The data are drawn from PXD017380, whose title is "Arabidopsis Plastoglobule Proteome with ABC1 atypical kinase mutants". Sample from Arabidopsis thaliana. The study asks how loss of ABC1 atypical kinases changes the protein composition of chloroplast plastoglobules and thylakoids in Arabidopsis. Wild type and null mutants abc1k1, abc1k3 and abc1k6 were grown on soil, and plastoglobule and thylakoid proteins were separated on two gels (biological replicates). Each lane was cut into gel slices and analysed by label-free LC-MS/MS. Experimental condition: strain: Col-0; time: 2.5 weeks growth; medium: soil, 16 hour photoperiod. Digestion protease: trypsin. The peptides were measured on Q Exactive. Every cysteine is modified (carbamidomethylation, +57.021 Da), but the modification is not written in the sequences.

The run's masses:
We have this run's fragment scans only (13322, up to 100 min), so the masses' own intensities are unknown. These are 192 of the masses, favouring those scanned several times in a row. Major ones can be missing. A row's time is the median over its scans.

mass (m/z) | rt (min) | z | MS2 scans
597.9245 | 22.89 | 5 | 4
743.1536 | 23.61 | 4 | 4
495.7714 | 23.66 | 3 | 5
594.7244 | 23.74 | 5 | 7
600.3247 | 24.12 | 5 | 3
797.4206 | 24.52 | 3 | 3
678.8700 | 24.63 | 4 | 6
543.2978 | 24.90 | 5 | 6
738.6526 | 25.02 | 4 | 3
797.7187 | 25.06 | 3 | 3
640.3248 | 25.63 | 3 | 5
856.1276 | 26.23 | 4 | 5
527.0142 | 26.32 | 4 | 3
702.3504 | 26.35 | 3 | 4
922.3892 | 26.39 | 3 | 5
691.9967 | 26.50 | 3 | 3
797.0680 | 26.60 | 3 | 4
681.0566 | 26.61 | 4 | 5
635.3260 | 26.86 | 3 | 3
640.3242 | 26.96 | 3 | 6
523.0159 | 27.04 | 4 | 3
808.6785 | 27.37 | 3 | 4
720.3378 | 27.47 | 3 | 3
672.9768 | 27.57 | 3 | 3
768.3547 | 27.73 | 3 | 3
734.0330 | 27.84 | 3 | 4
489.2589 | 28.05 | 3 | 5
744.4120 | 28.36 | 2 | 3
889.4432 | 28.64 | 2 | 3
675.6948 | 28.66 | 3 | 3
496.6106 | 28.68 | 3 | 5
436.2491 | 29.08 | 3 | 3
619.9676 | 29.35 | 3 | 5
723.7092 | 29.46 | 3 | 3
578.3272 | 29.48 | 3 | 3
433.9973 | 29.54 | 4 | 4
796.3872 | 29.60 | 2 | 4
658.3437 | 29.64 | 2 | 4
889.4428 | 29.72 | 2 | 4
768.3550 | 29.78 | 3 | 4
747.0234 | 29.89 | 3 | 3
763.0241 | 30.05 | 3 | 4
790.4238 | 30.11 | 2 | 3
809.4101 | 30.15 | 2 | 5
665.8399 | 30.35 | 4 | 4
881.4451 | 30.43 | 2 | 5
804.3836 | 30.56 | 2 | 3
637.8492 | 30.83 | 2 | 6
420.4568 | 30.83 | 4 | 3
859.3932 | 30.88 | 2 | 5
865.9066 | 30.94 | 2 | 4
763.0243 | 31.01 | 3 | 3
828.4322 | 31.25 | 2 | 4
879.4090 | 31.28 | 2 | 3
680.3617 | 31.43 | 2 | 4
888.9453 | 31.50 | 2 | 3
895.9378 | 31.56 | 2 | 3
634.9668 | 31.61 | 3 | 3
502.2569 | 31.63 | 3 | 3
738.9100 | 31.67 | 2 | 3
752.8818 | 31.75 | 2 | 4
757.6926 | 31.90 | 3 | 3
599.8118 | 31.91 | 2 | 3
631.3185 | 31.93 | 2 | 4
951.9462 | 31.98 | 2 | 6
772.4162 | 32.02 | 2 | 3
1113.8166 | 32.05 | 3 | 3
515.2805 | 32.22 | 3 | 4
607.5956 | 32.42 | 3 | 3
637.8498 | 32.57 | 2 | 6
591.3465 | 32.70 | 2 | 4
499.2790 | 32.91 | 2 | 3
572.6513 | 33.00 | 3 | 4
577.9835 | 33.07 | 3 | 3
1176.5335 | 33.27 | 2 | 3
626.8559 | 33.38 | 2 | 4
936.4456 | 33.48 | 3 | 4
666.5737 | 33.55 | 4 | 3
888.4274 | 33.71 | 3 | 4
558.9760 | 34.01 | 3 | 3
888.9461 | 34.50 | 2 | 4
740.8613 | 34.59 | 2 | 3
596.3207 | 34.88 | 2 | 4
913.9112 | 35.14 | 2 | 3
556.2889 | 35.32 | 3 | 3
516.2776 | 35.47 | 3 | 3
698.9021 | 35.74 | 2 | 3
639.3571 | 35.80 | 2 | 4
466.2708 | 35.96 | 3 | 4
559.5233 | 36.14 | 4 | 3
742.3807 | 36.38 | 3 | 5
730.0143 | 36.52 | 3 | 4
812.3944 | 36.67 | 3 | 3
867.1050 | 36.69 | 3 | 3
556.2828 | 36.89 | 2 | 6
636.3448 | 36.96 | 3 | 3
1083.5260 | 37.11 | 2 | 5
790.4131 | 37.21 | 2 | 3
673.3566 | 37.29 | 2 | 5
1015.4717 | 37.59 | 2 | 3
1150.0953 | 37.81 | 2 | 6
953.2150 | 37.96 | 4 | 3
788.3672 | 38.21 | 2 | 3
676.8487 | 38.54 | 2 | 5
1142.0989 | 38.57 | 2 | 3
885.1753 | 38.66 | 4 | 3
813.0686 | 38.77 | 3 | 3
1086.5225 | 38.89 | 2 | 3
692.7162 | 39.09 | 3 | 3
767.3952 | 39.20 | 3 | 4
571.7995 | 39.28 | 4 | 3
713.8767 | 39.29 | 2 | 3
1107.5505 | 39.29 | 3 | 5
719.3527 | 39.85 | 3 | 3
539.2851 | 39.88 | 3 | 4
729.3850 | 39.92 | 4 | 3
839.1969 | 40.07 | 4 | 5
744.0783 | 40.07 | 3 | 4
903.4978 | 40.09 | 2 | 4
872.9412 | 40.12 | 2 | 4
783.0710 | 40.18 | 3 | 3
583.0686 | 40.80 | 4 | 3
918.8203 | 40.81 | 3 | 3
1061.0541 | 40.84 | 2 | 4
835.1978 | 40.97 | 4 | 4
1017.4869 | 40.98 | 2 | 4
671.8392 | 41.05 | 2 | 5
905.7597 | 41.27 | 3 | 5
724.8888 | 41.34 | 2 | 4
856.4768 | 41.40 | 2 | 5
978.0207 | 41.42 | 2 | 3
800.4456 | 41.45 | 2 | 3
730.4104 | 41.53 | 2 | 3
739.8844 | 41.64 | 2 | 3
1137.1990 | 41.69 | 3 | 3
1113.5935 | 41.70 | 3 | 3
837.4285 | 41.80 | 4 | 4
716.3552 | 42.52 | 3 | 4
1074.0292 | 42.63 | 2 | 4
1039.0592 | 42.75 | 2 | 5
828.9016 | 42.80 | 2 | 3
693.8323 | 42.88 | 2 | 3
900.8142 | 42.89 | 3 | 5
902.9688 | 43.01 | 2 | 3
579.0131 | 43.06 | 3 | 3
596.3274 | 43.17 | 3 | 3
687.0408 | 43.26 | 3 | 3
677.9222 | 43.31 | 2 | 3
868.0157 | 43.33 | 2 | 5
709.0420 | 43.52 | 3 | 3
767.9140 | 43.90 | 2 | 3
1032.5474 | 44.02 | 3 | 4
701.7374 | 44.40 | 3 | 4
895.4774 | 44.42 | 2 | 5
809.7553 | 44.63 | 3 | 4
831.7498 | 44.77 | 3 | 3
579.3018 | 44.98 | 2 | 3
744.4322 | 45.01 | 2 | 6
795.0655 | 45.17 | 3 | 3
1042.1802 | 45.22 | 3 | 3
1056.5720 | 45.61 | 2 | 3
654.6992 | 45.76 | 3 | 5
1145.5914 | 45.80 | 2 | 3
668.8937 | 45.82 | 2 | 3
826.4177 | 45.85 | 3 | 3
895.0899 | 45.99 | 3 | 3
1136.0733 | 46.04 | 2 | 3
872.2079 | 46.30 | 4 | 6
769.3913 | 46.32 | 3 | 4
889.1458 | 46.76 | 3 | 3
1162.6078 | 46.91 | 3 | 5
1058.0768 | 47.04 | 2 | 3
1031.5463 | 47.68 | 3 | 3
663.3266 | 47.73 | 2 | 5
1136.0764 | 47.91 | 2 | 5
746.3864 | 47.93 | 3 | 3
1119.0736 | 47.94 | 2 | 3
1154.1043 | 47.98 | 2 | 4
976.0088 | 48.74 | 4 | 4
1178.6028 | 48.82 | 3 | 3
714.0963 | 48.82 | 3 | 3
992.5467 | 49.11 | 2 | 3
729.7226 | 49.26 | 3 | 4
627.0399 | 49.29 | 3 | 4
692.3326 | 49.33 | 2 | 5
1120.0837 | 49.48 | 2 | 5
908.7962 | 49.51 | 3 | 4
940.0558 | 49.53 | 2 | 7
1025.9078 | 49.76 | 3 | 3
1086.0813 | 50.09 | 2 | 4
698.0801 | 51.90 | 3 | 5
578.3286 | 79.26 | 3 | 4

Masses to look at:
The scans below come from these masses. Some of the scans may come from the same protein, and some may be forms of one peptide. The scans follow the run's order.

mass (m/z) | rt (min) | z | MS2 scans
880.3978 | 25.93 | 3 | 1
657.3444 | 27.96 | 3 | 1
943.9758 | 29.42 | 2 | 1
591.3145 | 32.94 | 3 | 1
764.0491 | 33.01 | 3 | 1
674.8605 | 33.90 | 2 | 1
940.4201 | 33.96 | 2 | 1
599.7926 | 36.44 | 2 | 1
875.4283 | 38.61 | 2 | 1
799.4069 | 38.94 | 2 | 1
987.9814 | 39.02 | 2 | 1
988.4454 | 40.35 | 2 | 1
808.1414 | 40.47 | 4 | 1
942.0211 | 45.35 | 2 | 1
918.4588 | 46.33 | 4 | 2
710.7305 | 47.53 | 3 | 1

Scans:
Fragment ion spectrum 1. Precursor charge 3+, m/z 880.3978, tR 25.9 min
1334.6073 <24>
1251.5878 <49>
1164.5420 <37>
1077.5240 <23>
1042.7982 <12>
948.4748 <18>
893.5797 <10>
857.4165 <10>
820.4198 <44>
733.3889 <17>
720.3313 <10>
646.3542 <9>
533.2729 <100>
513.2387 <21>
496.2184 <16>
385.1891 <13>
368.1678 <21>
Peptide call: QQQQPQQEM[Oxidation]VM[Oxidation]SSEQSSLPSSSR
Est. probability: 0.90
Protein: Trihelix transcription factor GTL1 (GTL1, Q9C882)
Peaks accounted for: 385.1891 is b(3), 496.2184 is b(4)-NH3, 513.2387 is b(4), 533.2729 is y(5), 646.3542 is y(6), 720.3313 is b(6)-H2O, 733.3889 is y(7), 820.4198 is y(8), 948.4748 is y(9), 1077.5240 is y(10), 1164.5420 is y(11), 1251.5878 is y(12)

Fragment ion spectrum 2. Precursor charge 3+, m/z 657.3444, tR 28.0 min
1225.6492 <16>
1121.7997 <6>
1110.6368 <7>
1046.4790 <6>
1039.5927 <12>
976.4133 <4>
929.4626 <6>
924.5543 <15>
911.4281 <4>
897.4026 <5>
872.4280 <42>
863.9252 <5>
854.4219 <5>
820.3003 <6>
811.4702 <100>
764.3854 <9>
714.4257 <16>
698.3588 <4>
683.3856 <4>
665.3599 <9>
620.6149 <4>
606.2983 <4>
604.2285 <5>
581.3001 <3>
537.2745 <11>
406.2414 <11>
Peptide call: ILSESSQDADLPPQVDKK
Est. probability: 0.90
Protein: Probable galacturonosyltransferase 7 (GAUT7, Q9ZVI7)
Peaks accounted for: 406.2414 is y(7)++, 537.2745 is int. PPQVD, 714.4257 is y(6), 764.3854 is y(14)++, 811.4702 is y(7), 863.9252 is y(16)-NH3++, 872.4280 is y(16)++, 924.5543 is y(8), 1039.5927 is y(9), 1046.4790 is b(10), 1110.6368 is y(10), 1225.6492 is y(11)

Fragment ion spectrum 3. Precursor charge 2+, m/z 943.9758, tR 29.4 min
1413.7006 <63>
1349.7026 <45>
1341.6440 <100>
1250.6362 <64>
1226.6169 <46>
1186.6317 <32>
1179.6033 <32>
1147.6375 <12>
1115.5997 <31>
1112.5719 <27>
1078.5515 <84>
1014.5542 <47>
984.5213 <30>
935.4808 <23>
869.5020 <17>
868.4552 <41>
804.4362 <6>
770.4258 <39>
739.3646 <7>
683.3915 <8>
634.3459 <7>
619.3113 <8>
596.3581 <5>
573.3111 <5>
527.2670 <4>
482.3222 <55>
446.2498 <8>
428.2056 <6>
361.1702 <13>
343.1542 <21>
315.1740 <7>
Peptide call: SSSVLYATPLSM[Oxidation]KEETK
Est. probability: 0.90
Protein: ABC transporter G family member 7 (ABCG7, Q9ZU35)
Peaks accounted for: 361.1702 is b(4), 573.3111 is int. PLSM[Oxidation]K, 619.3113 is b(6)-H2O, 634.3459 is y(5), 1014.5542 is y(9)-CH4SO, 1078.5515 is y(9), 1115.5997 is y(10)-CH4SO, 1179.6033 is y(10), 1186.6317 is y(11)-CH4SO, 1250.6362 is y(11), 1349.7026 is y(12)-CH4SO, 1413.7006 is y(12)
Probable co-eluting peptide: VSTGSIDNQDVSSNPPLR [z=2] - 596.3581 is y(5), 683.3915 is y(6), 984.5213 is y(9), 1112.5719 is y(10), 1226.6169 is y(11), 1341.6440 is y(12)

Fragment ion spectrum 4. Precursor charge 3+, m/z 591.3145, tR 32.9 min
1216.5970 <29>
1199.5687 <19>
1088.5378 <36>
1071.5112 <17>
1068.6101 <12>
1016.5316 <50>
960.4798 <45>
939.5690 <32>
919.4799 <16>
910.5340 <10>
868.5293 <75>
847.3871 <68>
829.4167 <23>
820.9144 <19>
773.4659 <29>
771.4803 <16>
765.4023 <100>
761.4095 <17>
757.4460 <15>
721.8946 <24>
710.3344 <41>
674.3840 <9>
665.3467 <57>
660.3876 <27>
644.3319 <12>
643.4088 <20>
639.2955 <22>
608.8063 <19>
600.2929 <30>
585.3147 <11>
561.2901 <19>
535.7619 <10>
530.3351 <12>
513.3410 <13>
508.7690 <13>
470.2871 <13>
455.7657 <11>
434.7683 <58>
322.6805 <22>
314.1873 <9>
Peptide call: LESLLQQLHASSSSSGK
Est. probability: 0.99
Protein: hypothetical protein (AT9943_LOCUS18461, A0A7G2F653)
Peaks accounted for: 535.7619 is y(11)-H2O++, 585.3147 is parent-H2O+++, 600.2929 is y(12)-NH3++, 608.8063 is y(12)++, 639.2955 is y(7), 665.3467 is y(13)++, 710.3344 is y(8), 721.8946 is y(14)++, 765.4023 is y(15)++, 820.9144 is y(16)-H2O++, 847.3871 is y(9), 960.4798 is y(10), 1071.5112 is y(11)-NH3, 1088.5378 is y(11), 1199.5687 is y(12)-NH3, 1216.5970 is y(12)

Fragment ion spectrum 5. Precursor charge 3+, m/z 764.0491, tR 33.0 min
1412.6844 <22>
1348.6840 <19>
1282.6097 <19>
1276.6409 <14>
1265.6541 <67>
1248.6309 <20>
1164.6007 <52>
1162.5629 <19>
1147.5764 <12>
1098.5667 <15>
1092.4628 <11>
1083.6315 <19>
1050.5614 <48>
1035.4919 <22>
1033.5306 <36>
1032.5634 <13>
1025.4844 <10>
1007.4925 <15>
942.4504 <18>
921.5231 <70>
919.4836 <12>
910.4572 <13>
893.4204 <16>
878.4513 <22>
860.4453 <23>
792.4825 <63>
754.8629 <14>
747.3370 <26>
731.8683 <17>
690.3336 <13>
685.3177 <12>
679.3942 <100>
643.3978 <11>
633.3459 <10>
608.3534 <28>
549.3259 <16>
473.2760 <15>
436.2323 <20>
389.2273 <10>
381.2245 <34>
Peptide call: LFQQM[Oxidation]TLM[Oxidation]TNEEIANIHPK
Est. probability: 0.99
Protein: Quinolinate synthase, chloroplastic (QS, Q9FGS4)
Peaks accounted for: 381.2245 is y(3), 436.2323 is int. ANIH, 608.3534 is y(5), 679.3942 is y(6), 747.3370 is b(6)-H2O, 754.8629 is y(13)-NH3++, 792.4825 is y(7), 860.4453 is b(7)-H2O, 878.4513 is b(7), 921.5231 is y(8), 942.4504 is y(16)-H2O++, 1025.4844 is b(8), 1032.5634 is y(9)-H2O, 1033.5306 is y(9)-NH3, 1050.5614 is y(9), 1147.5764 is y(10)-NH3, 1164.6007 is y(10), 1248.6309 is y(11)-NH3, 1265.6541 is y(11), 1348.6840 is y(12)-CH4SO, 1412.6844 is y(12)

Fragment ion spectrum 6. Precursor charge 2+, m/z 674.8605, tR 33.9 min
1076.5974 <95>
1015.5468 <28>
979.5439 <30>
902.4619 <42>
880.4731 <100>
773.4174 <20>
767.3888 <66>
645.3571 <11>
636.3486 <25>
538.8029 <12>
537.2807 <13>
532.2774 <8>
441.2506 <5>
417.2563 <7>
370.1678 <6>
Peptide call: ASNPVIMVQAYR
Est. probability: 0.99
Protein: 4-hydroxy-3-methylbut-2-en-1-yl diphosphate synthase (ferredoxin), chloroplastic (ISPG, F4K0E8)
Peaks accounted for: 537.2807 is y(4), 538.8029 is y(9)++, 636.3486 is y(5), 767.3888 is y(6), 880.4731 is y(7), 979.5439 is y(8), 1076.5974 is y(9)

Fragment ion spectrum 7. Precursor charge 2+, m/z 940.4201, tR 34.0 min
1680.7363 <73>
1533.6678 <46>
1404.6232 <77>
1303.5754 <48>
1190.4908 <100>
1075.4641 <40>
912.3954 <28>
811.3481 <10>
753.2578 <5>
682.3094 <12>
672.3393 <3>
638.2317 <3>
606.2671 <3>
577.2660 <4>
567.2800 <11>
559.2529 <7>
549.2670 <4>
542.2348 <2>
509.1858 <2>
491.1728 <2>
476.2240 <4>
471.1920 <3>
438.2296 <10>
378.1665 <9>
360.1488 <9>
Peptide call: AQFETIDYTEDEYQK
Est. probability: 0.99
Protein: 4-hydroxy-3-methylbut-2-en-1-yl diphosphate synthase (ferredoxin), chloroplastic (ISPG, F4K0E8)
Peaks accounted for: 378.1665 is int. FET, 549.2670 is y(4)-H2O, 559.2529 is b(5)-H2O, 567.2800 is y(4), 577.2660 is b(5), 672.3393 is b(6)-H2O, 682.3094 is y(5), 811.3481 is y(6), 912.3954 is y(7), 1075.4641 is y(8), 1190.4908 is y(9), 1303.5754 is y(10), 1404.6232 is y(11), 1533.6678 is y(12), 1680.7363 is y(13)

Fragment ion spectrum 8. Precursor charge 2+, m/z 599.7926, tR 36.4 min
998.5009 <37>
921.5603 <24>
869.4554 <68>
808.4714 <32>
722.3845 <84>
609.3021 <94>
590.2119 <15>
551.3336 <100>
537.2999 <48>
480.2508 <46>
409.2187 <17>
Peptide call: EAEFLEASFR
Est. probability: 0.99
Protein: hypothetical protein (AT9943_LOCUS18461, A0A7G2F653)
Peaks accounted for: 409.2187 is y(3), 480.2508 is y(4), 609.3021 is y(5), 722.3845 is y(6), 869.4554 is y(7), 998.5009 is y(8)

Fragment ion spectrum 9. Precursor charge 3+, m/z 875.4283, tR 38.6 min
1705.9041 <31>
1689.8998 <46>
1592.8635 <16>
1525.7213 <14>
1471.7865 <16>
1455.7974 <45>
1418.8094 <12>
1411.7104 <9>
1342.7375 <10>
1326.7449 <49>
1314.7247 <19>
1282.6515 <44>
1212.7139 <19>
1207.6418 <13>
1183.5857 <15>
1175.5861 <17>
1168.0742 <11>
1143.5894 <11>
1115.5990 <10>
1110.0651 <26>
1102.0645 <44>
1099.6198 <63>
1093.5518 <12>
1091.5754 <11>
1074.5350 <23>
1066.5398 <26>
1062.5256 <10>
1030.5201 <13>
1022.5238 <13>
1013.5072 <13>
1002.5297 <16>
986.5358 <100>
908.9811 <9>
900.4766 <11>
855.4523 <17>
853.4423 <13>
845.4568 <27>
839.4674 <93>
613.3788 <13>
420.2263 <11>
Peptide call: not identified

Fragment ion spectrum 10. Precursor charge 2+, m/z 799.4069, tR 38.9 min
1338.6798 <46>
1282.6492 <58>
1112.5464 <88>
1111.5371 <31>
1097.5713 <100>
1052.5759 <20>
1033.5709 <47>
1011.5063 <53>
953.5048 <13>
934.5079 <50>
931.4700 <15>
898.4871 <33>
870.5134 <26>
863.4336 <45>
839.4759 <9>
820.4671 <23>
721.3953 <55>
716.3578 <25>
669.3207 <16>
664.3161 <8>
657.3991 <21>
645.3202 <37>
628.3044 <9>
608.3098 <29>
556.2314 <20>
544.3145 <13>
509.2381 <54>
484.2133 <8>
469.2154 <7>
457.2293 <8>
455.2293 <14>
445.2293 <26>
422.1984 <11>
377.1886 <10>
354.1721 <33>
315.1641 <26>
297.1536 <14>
Peptide call: VNTWYNVLVSM[Oxidation]QK
Est. probability: 0.99
Protein: Quinolinate synthase, chloroplastic (QS, Q9FGS4)
Peaks accounted for: 297.1536 is b(3)-H2O, 315.1641 is b(3), 422.1984 is y(3), 484.2133 is b(4)-NH3, 509.2381 is y(4), 544.3145 is y(5)-CH4SO, 608.3098 is y(5), 657.3991 is y(6)-CH4SO, 664.3161 is b(5), 721.3953 is y(6), 820.4671 is y(7), 870.5134 is y(8)-CH4SO, 934.5079 is y(8), 1033.5709 is y(9)-CH4SO, 1097.5713 is y(9)

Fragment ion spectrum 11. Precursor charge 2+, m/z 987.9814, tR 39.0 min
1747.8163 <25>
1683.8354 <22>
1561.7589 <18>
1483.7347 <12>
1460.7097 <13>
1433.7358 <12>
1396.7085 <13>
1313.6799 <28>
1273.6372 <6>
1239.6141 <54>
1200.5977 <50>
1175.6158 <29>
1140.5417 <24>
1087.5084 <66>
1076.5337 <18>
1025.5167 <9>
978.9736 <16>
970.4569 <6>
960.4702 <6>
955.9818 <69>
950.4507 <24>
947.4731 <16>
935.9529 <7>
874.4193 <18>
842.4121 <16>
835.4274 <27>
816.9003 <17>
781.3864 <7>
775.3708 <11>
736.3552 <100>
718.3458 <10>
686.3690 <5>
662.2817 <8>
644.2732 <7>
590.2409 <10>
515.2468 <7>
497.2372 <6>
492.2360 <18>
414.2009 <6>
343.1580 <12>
Peptide call: NIDATM[Oxidation]ILHDVPFTEDK
Est. probability: 0.99
Protein: 4-hydroxy-3-methylbut-2-en-1-yl diphosphate synthase (ferredoxin), chloroplastic (ISPG, F4K0E8)
Peaks accounted for: 343.1580 is b(3), 414.2009 is b(4), 492.2360 is y(4), 497.2372 is b(5)-H2O, 515.2468 is b(5), 644.2732 is b(6)-H2O, 662.2817 is b(6), 718.3458 is y(6)-H2O, 736.3552 is y(6), 775.3708 is b(7), 781.3864 is y(13)++, 816.9003 is y(14)++, 835.4274 is y(7), 874.4193 is y(15)++, 950.4507 is y(8), 955.9818 is parent-CH4SO++, 978.9736 is parent-H2O++, 1025.5167 is b(9), 1087.5084 is y(9), 1140.5417 is b(10), 1175.6158 is b(11)-CH4SO, 1200.5977 is y(10), 1239.6141 is b(11), 1313.6799 is y(11), 1460.7097 is y(12), 1483.7347 is b(13), 1561.7589 is y(13), 1683.8354 is y(15)-CH4SO, 1747.8163 is y(15)

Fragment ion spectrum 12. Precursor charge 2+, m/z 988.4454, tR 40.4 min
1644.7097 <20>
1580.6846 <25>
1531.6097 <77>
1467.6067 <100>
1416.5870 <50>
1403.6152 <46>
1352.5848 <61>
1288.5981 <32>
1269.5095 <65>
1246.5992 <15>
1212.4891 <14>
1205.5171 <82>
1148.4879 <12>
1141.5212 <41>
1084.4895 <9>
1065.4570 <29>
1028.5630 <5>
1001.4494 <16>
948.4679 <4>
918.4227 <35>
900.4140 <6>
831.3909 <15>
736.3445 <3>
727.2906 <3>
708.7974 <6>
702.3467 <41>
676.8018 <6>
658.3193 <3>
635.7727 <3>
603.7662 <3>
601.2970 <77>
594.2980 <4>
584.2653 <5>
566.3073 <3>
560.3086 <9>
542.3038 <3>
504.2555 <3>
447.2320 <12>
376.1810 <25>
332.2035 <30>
Peptide call: LAFLDFGM[Oxidation]M[Oxidation]SETPEEAR
Est. probability: 0.99
Protein: Protein ACTIVITY OF BC1 COMPLEX KINASE 3, chloroplastic (ABC1K3, Q9MA15)
Peaks accounted for: 332.2035 is b(3), 542.3038 is b(5)-H2O, 560.3086 is b(5), 584.2653 is y(5)-NH3, 601.2970 is y(5), 676.8018 is y(12)-CH4SO++, 702.3467 is y(6), 708.7974 is y(12)++, 831.3909 is y(7), 900.4140 is y(8)-H2O, 918.4227 is y(8), 1065.4570 is y(9), 1205.5171 is y(11)-CH4SO, 1212.4891 is y(10), 1269.5095 is y(11), 1352.5848 is y(12)-CH4SO, 1416.5870 is y(12), 1467.6067 is y(13)-CH4SO, 1531.6097 is y(13), 1644.7097 is y(14)

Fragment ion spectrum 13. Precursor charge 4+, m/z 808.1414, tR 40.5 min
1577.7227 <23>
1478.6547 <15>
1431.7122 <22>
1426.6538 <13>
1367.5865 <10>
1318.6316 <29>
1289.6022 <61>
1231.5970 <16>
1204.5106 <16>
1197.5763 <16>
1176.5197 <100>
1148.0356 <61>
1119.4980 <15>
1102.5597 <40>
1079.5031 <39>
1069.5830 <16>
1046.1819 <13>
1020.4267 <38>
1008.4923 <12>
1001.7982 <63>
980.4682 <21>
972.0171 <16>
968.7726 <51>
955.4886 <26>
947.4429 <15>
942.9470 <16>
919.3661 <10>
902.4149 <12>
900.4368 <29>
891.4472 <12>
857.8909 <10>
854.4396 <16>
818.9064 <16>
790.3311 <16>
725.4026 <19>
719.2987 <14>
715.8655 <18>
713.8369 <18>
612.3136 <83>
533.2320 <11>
Peptide call: LLVAEM[Oxidation]YVHGWDYPLHLGVTEAGEGEDGR
Est. probability: 0.99
Protein: 4-hydroxy-3-methylbut-2-en-1-yl diphosphate synthase (ferredoxin), chloroplastic (ISPG, F4K0E8)
Peaks accounted for: 533.2320 is y(5), 713.8369 is y(14)++, 719.2987 is y(7), 790.3311 is y(8), 818.9064 is y(16)++, 900.4368 is y(17)++, 968.7726 is y(26)+++, 1001.7982 is y(27)+++, 1020.4267 is y(10), 1079.5031 is y(20)++, 1119.4980 is y(11), 1148.0356 is y(21)++, 1176.5197 is y(12), 1197.5763 is y(22)++, 1289.6022 is y(13), 1426.6538 is y(14)
Probable co-eluting peptide: AILSEFTEIPPENR [z=2] - 612.3136 is y(5), 725.4026 is y(6), 854.4396 is y(7), 891.4472 is b(8), 955.4886 is y(8), 1102.5597 is y(9), 1231.5970 is y(10), 1318.6316 is y(11), 1431.7122 is y(12)

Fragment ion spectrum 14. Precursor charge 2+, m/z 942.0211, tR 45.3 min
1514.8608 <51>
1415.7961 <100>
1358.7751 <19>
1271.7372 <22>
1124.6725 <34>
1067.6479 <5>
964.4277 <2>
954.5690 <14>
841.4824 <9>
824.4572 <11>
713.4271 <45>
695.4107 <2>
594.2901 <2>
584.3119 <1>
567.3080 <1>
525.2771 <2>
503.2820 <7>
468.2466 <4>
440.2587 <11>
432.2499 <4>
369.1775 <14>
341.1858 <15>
Peptide call: GPDVVGSFGLLQPLADGLK
Est. probability: 0.99
Protein: NADH-ubiquinone oxidoreductase chain 1 (ND1, P92558)
Peaks accounted for: 341.1858 is a(4), 369.1775 is b(4), 432.2499 is y(4), 468.2466 is b(5), 503.2820 is y(5), 525.2771 is b(6), 594.2901 is b(7)-H2O, 695.4107 is y(7)-H2O, 713.4271 is y(7), 824.4572 is y(8)-NH3, 841.4824 is y(8), 954.5690 is y(9), 1067.6479 is y(10), 1124.6725 is y(11), 1271.7372 is y(12), 1358.7751 is y(13), 1415.7961 is y(14), 1514.8608 is y(15)

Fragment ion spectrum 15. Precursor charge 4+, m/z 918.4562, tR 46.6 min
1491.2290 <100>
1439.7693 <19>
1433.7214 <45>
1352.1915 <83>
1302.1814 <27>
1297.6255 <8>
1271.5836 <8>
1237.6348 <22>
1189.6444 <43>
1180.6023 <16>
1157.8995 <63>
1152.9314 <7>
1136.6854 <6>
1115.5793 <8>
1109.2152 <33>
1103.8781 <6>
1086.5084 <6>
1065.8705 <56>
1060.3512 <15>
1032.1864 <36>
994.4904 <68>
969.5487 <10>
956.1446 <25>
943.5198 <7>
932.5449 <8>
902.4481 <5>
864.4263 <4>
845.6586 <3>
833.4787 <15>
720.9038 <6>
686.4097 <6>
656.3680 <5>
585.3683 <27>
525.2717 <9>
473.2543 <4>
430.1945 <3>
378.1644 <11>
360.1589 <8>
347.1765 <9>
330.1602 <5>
Peptide call: AQFETIDYTEDEYQKELQHIEQVFTPLVEK
Est. probability: 0.90
Protein: 4-hydroxy-3-methylbut-2-en-1-yl diphosphate synthase (ferredoxin), chloroplastic (ISPG, F4K0E8)
Peaks accounted for: 347.1765 is b(3), 360.1589 is int. FET-H2O, 378.1644 is int. FET, 585.3683 is y(5), 686.4097 is y(6), 833.4787 is y(7), 932.5449 is y(8), 956.1446 is y(23)+++, 969.5487 is y(16)++, 994.4904 is y(24)+++, 1032.1864 is y(25)+++, 1065.8705 is y(26)+++, 1157.8995 is y(28)+++, 1189.6444 is y(10), 1352.1915 is y(22)++, 1433.7214 is y(23)++, 1439.7693 is y(12), 1491.2290 is y(24)++

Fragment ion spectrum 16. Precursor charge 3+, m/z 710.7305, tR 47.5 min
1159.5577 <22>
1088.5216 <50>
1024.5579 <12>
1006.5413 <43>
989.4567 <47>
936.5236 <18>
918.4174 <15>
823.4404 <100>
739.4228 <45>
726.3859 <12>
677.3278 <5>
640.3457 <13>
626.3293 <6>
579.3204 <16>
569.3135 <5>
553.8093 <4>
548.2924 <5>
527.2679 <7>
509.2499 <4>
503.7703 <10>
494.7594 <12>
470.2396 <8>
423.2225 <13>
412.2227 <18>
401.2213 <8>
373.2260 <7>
Peptide call: VPSWVGIPTSVALPFGVFEK
Est. probability: 0.99
Protein: Alpha-glucan water dikinase 1, chloroplastic (GWD1, Q9SAC6)
Peaks accounted for: 401.2213 is int. PFGV, 412.2227 is y(7)++, 423.2225 is y(3), 470.2396 is b(4), 527.2679 is int. PSWVG, 548.2924 is int. PFGVF, 553.8093 is y(10)++, 569.3135 is b(5), 579.3204 is y(5), 626.3293 is b(6), 640.3457 is int. PSWVGI, 677.3278 is int. PFGVFE, 726.3859 is y(6), 739.4228 is b(7), 823.4404 is y(7), 936.5236 is y(8), 1006.5413 is b(10)-H2O, 1024.5579 is b(10)

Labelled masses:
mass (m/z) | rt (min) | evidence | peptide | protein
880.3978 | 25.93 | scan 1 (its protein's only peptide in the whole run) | QQQQPQQEM[Oxidation]VM[Oxidation]SSEQSSLPSSSR | GTL1 (rests on one peptide)
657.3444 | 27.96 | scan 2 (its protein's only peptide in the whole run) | ILSESSQDADLPPQVDKK | GAUT7 (rests on one peptide)
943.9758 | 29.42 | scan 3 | SSSVLYATPLSM[Oxidation]KEETK | ABCG7
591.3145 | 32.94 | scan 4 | LESLLQQLHASSSSSGK | hypothetical protein (A0A7G2F653)
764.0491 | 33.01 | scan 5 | LFQQM[Oxidation]TLM[Oxidation]TNEEIANIHPK | QS
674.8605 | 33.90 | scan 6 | ASNPVIMVQAYR | ISPG
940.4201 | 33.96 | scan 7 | AQFETIDYTEDEYQK | ISPG
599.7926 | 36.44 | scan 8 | EAEFLEASFR | hypothetical protein (A0A7G2F653)
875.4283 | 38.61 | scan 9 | unassigned | -
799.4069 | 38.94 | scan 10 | VNTWYNVLVSM[Oxidation]QK | QS
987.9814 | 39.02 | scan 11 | NIDATM[Oxidation]ILHDVPFTEDK | ISPG
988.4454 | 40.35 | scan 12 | LAFLDFGM[Oxidation]M[Oxidation]SETPEEAR | ABC1K3
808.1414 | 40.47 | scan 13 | LLVAEM[Oxidation]YVHGWDYPLHLGVTEAGEGEDGR | ISPG
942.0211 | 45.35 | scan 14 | GPDVVGSFGLLQPLADGLK | ND1
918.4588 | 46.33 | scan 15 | AQFETIDYTEDEYQKELQHIEQVFTPLVEK | ISPG
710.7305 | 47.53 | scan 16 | VPSWVGIPTSVALPFGVFEK | GWD1

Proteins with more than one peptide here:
- Scans 4 and 8: 2 peptides of hypothetical protein (AT9943_LOCUS18461, A0A7G2F653). These scans cover residues 705-721 and 740-749 of its 1016 residues.
- Scans 5 and 10: 2 peptides of Quinolinate synthase, chloroplastic (QS, Q9FGS4). These scans cover residues 201-213 and 445-463 of its 718 residues.
- Scans 6, 7, 11, 13 and 15: 5 peptides of 4-hydroxy-3-methylbut-2-en-1-yl diphosphate synthase (ferredoxin), chloroplastic (ISPG, F4K0E8). These scans cover residues 196-225, 282-322 and 535-551 of its 741 residues.